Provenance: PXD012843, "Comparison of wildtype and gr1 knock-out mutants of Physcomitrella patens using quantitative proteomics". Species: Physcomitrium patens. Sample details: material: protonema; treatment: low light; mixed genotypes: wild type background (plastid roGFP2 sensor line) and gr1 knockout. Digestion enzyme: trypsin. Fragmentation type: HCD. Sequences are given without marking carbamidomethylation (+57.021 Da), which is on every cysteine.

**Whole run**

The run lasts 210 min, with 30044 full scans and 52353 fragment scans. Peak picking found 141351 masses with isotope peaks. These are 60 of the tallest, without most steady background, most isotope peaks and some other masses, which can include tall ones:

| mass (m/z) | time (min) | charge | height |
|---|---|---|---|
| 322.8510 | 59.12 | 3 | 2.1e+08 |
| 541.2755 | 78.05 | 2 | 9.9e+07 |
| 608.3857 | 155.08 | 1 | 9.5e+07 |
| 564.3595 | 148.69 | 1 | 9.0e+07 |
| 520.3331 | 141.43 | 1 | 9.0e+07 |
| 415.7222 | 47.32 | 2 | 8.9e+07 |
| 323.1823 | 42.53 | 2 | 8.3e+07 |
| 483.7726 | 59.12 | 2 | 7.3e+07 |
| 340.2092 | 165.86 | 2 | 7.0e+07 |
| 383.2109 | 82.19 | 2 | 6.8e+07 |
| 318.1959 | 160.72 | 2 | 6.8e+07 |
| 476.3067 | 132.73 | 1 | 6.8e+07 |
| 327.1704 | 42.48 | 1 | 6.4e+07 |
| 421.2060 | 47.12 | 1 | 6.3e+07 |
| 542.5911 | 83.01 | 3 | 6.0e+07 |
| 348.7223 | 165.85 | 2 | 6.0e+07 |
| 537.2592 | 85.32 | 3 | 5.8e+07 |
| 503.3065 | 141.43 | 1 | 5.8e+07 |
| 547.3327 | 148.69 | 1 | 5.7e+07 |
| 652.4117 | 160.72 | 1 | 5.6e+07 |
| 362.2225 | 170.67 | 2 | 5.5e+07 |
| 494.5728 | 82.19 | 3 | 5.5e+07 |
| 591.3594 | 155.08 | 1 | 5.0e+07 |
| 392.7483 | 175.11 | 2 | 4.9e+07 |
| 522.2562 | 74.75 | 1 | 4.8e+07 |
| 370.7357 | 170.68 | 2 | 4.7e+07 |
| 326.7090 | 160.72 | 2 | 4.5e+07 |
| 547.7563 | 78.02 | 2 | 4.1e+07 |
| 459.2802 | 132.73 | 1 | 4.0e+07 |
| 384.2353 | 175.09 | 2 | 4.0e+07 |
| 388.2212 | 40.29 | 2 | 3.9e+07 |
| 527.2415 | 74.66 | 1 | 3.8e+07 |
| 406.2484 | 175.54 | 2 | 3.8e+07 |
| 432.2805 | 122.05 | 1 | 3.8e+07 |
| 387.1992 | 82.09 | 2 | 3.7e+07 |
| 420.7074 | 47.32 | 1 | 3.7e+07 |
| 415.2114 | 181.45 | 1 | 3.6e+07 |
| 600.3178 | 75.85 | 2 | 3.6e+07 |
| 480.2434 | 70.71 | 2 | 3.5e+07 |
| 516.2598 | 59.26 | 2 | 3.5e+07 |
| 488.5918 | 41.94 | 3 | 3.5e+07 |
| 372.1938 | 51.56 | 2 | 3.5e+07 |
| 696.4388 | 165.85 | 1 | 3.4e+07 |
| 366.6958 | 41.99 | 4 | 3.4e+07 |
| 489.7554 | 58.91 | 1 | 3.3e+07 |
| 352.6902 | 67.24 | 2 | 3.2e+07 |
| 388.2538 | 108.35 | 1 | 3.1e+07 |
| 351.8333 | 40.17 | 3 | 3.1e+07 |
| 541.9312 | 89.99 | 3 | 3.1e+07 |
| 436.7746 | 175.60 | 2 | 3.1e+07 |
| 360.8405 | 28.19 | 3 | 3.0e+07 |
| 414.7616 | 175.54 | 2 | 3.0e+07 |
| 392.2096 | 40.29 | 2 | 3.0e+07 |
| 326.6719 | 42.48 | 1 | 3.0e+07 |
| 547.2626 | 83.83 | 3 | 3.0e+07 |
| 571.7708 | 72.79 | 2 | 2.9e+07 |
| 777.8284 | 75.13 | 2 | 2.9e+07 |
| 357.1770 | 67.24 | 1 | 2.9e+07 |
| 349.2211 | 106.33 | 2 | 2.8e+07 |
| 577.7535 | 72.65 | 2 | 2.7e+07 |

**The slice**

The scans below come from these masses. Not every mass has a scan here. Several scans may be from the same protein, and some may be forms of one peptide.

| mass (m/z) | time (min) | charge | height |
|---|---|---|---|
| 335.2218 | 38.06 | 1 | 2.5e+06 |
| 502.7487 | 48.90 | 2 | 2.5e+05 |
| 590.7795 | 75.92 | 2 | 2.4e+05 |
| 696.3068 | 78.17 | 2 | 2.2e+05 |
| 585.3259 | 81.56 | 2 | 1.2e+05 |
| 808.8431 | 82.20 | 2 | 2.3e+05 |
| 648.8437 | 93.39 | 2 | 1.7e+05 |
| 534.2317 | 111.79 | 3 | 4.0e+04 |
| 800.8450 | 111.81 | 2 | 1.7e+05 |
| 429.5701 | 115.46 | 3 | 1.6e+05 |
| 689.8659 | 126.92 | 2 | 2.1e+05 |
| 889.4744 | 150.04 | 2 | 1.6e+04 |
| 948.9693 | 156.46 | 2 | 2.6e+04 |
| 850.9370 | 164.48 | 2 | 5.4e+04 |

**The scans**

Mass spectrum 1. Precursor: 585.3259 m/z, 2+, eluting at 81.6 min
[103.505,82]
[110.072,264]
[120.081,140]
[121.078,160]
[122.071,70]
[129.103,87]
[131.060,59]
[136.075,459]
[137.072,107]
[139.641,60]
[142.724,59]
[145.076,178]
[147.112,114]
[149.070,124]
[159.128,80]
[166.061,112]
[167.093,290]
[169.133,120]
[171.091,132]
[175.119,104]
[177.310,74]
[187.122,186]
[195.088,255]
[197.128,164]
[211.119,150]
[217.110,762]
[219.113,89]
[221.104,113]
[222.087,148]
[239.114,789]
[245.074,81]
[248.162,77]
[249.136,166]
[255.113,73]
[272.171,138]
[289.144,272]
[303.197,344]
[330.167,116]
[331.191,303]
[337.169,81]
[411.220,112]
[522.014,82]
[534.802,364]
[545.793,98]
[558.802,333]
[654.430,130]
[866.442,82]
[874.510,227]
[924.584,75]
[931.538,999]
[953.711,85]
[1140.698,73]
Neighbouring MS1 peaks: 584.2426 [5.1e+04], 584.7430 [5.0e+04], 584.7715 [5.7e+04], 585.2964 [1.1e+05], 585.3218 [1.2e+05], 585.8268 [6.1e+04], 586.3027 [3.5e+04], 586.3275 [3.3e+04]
Peptide candidates: {"THGGYGIIVPR": "firm"}
Source protein: Sigma 54 modulation/S30EA ribosomal protein C-terminal domain-containing protein (LOC112295268, A0A2K1J211)
Ion assignments:
imm H	110.072
imm Y	136.075
y1	175.119
a2	211.119
b2-H2O	221.104
b2	239.114
y2	272.171
y10++	534.802
y6	654.430
y8	874.510
y9	931.538

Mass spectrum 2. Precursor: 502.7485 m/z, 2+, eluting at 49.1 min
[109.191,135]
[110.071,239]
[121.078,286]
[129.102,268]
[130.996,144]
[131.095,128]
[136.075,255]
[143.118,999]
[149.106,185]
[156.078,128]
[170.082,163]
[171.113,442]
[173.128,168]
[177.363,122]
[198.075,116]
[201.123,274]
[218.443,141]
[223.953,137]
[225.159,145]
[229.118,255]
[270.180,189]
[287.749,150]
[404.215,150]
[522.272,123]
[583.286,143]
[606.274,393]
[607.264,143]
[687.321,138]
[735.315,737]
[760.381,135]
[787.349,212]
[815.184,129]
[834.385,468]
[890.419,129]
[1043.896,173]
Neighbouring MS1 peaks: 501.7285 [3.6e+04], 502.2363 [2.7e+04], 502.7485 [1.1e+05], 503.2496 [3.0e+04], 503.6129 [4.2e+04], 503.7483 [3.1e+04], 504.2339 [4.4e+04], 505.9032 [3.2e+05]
Peptide candidates: {"GLVEDSEGAK": "firm"}
Source protein: arginine--tRNA ligase (LOC112288833, A0A2K1JSZ7)
Ion assignments:
y1-H2O	129.102
a2	143.118
b2	171.113
y2-NH3	201.123
internal VE	229.118
b3	270.180
y4	404.215
y6	606.274
y7	735.315
b8	787.349
y8	834.385

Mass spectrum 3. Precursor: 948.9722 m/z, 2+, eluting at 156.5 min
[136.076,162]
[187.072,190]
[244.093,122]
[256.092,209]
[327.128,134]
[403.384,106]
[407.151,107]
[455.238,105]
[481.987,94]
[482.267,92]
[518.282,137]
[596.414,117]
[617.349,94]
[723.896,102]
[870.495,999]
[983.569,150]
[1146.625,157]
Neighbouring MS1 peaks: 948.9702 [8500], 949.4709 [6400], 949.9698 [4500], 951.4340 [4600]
Peptide candidates: {"GESAYNEYIPGVVEELK": "good"}
Source protein: arginine--tRNA ligase (LOC112288833, A0A2K1JSZ7)
Ion assignments:
imm Y	136.076
b2	187.072
internal NE	244.093
b3-H2O	256.092
b4-H2O	327.128
y4	518.282
y5	617.349
y8	870.495
y9	983.569
y10	1146.625

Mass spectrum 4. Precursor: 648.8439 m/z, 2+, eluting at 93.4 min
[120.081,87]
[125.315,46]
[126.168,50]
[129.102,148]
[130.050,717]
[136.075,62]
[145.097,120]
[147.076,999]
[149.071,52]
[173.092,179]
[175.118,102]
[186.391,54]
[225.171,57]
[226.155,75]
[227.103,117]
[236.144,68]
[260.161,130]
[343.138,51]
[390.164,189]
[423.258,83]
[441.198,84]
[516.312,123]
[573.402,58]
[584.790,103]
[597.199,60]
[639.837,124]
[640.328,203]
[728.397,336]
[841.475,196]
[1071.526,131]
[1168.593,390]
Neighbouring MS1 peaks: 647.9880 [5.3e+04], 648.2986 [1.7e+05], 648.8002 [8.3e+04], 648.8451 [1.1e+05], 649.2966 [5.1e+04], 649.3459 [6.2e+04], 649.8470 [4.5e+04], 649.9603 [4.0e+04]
Peptide candidates: {"KPDDLPDEIVR": "firm"}
Source protein: Sigma 54 modulation/S30EA ribosomal protein C-terminal domain-containing protein (LOC112295268, A0A2K1J211)
Ion assignments:
y1	175.118
b2	226.155
internal PDDL	441.198
y4	516.312
y10++	584.790
prec-H2O++	639.837
prec-NH3++	640.328
y6	728.397
y7	841.475
y9	1071.526
y10	1168.593

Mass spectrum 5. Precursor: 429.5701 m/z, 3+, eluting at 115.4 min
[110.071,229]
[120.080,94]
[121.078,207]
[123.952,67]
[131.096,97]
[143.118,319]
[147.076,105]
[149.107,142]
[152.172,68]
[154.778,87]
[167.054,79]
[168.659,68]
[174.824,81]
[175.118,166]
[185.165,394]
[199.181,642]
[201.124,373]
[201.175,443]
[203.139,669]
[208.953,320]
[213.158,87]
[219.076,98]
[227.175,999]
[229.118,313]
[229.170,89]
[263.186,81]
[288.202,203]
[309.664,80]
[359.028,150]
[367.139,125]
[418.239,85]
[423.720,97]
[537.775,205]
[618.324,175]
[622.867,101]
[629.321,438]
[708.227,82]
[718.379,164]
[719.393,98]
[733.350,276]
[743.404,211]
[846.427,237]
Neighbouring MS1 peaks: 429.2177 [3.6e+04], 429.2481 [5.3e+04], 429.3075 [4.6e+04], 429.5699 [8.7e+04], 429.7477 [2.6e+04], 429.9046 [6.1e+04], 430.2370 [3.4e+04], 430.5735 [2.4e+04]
Peptide candidates: {"LVDLLDEAKDR": "firm"}
Source protein: arginine--tRNA ligase (LOC112288833, A0A2K1JSZ7)
Ion assignments:
y1	175.118
a2	185.165
b2	213.158
y5++	309.664
y3	418.239
y7++	423.720
y9++	537.775
y5	618.324
y6	733.350
y7	846.427

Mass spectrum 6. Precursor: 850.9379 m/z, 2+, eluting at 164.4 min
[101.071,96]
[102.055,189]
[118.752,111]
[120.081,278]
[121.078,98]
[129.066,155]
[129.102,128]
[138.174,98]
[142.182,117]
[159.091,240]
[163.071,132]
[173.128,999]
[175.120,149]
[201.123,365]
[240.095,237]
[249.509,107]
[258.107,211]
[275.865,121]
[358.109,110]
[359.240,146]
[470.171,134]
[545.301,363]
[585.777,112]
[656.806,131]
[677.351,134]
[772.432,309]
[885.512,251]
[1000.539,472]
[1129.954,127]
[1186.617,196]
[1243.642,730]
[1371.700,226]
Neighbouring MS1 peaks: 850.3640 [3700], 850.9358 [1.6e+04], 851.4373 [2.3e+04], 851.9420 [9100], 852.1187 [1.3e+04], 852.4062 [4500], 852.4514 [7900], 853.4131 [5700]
Peptide candidates: {"SIEQGWDLNLGELAR": "firm"}
Source protein: 6-phosphogluconate dehydrogenase, decarboxylating (LOC112286472, A9SWZ7)
Ion assignments:
imm Q	101.071
imm E	102.055
imm W	159.091
a2	173.128
y1	175.120
b2	201.123
internal EQ-H2O	240.095
internal EQ	258.107
y3	359.240
y5	545.301
y12-H2O++	677.351
y7	772.432
y8	885.512
y9	1000.539
y10	1186.617
y11	1243.642
y12	1371.700

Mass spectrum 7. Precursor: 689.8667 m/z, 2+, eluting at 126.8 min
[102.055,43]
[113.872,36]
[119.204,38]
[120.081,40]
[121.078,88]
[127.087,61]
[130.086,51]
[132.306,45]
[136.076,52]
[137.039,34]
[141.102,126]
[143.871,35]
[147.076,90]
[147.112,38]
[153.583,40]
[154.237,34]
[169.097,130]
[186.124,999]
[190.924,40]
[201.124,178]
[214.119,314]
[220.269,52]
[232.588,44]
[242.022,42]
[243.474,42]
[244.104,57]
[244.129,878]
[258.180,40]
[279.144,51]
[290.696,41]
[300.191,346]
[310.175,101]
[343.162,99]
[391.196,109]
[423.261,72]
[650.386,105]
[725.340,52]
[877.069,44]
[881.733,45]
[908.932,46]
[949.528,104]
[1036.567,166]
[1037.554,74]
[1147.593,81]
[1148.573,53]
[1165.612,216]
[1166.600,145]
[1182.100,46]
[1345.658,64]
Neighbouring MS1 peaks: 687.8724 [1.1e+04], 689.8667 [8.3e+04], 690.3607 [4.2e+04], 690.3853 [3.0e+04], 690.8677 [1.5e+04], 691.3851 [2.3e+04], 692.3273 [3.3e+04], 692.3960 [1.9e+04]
Peptide candidates: {"NVESGEINILYK": "firm"}
Source protein: Sigma 54 modulation/S30EA ribosomal protein C-terminal domain-containing protein (LOC112295268, A0A2K1J211)
Ion assignments:
imm E	102.055
y1-NH3	130.086
imm Y	136.076
y1	147.112
a2	186.124
b2	214.119
y2	310.175
b3	343.162
y3	423.261
y5	650.386
y8	949.528
y9	1036.567
y10-H2O	1147.593
y10-NH3	1148.573
y10	1165.612

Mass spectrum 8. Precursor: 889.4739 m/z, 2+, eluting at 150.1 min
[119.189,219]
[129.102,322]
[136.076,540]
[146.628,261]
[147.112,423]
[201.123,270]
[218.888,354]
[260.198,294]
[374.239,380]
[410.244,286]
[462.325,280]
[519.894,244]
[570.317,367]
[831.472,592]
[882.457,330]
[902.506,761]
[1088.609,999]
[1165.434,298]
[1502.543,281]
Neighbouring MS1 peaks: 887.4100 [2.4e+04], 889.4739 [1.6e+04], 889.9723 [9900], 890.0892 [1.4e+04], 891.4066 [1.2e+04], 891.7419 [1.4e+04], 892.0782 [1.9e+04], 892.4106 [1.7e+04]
Peptide candidates: {"SSLTDSVSVAGPGFVNIK": "good"}
Source protein: arginine--tRNA ligase (LOC112288833, A0A2K1JSZ7)
Ion assignments:
y1-H2O	129.102
y1	147.112
internal SL	201.123
y2	260.198
y3	374.239
y8	831.472
y9	902.506
y11	1088.609

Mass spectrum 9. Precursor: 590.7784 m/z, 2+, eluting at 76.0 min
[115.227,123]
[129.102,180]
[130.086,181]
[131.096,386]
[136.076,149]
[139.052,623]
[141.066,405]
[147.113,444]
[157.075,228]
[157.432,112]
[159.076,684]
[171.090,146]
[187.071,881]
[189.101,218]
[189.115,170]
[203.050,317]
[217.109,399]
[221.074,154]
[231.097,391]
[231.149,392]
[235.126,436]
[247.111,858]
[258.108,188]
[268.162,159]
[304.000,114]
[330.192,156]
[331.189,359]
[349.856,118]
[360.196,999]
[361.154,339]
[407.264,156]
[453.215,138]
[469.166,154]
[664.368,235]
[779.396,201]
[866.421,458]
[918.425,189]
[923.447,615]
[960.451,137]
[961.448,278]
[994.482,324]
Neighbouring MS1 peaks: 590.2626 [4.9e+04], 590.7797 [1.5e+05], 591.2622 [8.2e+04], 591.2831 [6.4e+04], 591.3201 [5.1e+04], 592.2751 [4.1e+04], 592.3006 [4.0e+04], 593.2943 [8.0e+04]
Peptide candidates: {"ADAGSDEQFIK": "firm"}
Source protein: NAD-dependent epimerase/dehydratase domain-containing protein (LOC112290929, A0A7I4AQC6)
Ion assignments:
y1-H2O	129.102
y1-NH3	130.086
y1	147.113
a2	159.076
b2	187.071
b3	258.108
y3	407.264
y5	664.368
y6	779.396
y7	866.421
y8	923.447
y9	994.482

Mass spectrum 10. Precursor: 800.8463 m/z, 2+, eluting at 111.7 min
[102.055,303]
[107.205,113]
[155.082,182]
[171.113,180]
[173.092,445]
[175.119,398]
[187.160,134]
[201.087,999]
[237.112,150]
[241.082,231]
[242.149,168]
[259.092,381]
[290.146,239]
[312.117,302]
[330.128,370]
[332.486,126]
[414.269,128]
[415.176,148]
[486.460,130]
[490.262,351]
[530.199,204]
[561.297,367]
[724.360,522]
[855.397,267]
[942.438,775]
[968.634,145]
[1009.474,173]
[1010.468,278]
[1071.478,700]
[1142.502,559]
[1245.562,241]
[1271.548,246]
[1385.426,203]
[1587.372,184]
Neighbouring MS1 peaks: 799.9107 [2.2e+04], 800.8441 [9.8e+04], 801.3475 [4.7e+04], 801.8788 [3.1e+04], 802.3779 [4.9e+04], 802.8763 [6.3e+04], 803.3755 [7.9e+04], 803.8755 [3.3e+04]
Peptide candidates: {"AEEEAESMYASIDR": "firm"}
Source protein: Sigma 54 modulation/S30EA ribosomal protein C-terminal domain-containing protein (LOC112295268, A0A2K1J211)
Ion assignments:
imm E	102.055
a2	173.092
y1	175.119
b2	201.087
internal EE-H2O	241.082
internal EE	259.092
y2	290.146
b3-H2O	312.117
b3	330.128
y4	490.262
y5	561.297
y6	724.360
y7	855.397
y8	942.438
y9	1071.478
y10	1142.502
y11	1271.548

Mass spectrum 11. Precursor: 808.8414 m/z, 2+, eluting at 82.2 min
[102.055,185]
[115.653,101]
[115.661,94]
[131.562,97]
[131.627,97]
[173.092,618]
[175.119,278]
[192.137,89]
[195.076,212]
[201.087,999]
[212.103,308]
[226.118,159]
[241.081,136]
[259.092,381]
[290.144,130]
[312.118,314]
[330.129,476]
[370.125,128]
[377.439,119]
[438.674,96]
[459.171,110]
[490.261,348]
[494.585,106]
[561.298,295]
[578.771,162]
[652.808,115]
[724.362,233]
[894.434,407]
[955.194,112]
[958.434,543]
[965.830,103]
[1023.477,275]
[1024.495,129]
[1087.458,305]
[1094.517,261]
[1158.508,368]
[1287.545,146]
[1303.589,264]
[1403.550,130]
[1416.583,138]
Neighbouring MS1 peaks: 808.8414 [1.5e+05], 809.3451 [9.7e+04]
Relative to scan 10, the neutral mass is about 15.99 Da heavier. Recurring here: scan 10's b2, b3, y1, y2, y4, y5 and y6. Moved by the same mass: scan 10's y8 to 958.434, y10 to 1158.508, y11 to 1287.545.
Peptide candidates: {"AEEEAESM(ox)YASIDR": "firm"}
Source protein: Sigma 54 modulation/S30EA ribosomal protein C-terminal domain-containing protein (LOC112295268, A0A2K1J211)
Ion assignments:
imm E	102.055
a2	173.092
y1	175.119
b2	201.087
internal EE-H2O	241.081
internal EE	259.092
y2	290.144
b3-H2O	312.118
b3	330.129
b4	459.171
y4	490.261
y5	561.298
y6	724.362
y8-CH4SO	894.434
y8	958.434
y9-CH4SO	1023.477
y10	1158.508
y11	1287.545
y12	1416.583

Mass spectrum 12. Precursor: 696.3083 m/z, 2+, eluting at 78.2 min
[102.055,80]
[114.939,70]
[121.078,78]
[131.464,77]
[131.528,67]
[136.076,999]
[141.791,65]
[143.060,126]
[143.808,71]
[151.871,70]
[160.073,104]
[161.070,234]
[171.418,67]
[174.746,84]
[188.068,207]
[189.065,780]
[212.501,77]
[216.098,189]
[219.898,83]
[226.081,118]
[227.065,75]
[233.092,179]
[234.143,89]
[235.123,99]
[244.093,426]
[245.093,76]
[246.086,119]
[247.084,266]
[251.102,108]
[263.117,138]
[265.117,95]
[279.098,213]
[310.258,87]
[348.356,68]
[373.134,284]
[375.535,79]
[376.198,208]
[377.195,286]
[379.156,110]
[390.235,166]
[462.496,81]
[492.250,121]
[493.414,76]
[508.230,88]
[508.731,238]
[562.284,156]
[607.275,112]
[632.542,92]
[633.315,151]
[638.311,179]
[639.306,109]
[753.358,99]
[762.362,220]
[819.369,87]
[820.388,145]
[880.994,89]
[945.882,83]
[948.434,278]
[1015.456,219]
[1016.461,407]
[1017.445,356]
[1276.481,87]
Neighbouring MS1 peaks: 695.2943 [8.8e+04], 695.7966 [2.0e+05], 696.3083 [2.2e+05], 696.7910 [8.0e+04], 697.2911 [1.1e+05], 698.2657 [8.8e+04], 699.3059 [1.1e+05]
Peptide candidates: {"NEEAWEAGN(deam)GVSK": "firm"}
Source protein: Sigma 54 modulation/S30EA ribosomal protein C-terminal domain-containing protein (LOC112295268, A0A2K1J211)
Ion assignments:
imm E	102.055
a2	216.098
b2-H2O	226.081
b2-NH3	227.065
y2	234.143
b2	244.093
b3	373.134
y4	390.235
y6	562.284
y7	633.315
y8	762.362
y9	948.434

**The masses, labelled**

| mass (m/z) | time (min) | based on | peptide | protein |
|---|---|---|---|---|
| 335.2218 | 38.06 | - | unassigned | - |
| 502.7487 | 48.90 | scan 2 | GLVEDSEGAK | arginine--tRNA ligase (A0A2K1JSZ7) |
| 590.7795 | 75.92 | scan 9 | ADAGSDEQFIK | NAD-dependent epimerase/dehydratase domain-containing protein (A0A7I4AQC6) |
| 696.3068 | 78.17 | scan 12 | NEEAWEAGN(deam)GVSK | Sigma 54 modulation/S30EA ribosomal protein C-terminal domain-containing protein (A0A2K1J211) |
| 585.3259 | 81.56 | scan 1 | THGGYGIIVPR | Sigma 54 modulation/S30EA ribosomal protein C-terminal domain-containing protein (A0A2K1J211) |
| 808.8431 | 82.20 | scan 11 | AEEEAESM(ox)YASIDR | Sigma 54 modulation/S30EA ribosomal protein C-terminal domain-containing protein (A0A2K1J211) |
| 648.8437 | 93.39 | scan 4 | KPDDLPDEIVR | Sigma 54 modulation/S30EA ribosomal protein C-terminal domain-containing protein (A0A2K1J211) |
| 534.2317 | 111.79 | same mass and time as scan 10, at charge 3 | AEEEAESMYASIDR | Sigma 54 modulation/S30EA ribosomal protein C-terminal domain-containing protein (A0A2K1J211) |
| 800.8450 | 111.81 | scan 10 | AEEEAESMYASIDR | Sigma 54 modulation/S30EA ribosomal protein C-terminal domain-containing protein (A0A2K1J211) |
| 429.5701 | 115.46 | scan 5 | LVDLLDEAKDR | arginine--tRNA ligase (A0A2K1JSZ7) |
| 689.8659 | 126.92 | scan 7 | NVESGEINILYK | Sigma 54 modulation/S30EA ribosomal protein C-terminal domain-containing protein (A0A2K1J211) |
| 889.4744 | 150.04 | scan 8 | SSLTDSVSVAGPGFVNIK | arginine--tRNA ligase (A0A2K1JSZ7) |
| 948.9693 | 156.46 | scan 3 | GESAYNEYIPGVVEELK | arginine--tRNA ligase (A0A2K1JSZ7) |
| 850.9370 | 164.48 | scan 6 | SIEQGWDLNLGELAR | 6-phosphogluconate dehydrogenase, decarboxylating (A9SWZ7) |

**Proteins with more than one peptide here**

- Scans 1, 4, 7, 10, 11 and 12: 5 peptides of Sigma 54 modulation/S30EA ribosomal protein C-terminal domain-containing protein (LOC112295268, A0A2K1J211). These scans cover residues 159-172, 221-231, 261-272 and 274-297 of its 299 residues.
- Scans 2, 3, 5 and 8: 4 peptides of arginine--tRNA ligase (LOC112288833, A0A2K1JSZ7). These scans cover residues 186-203, 374-390, 393-402 and 505-515 of its 692 residues.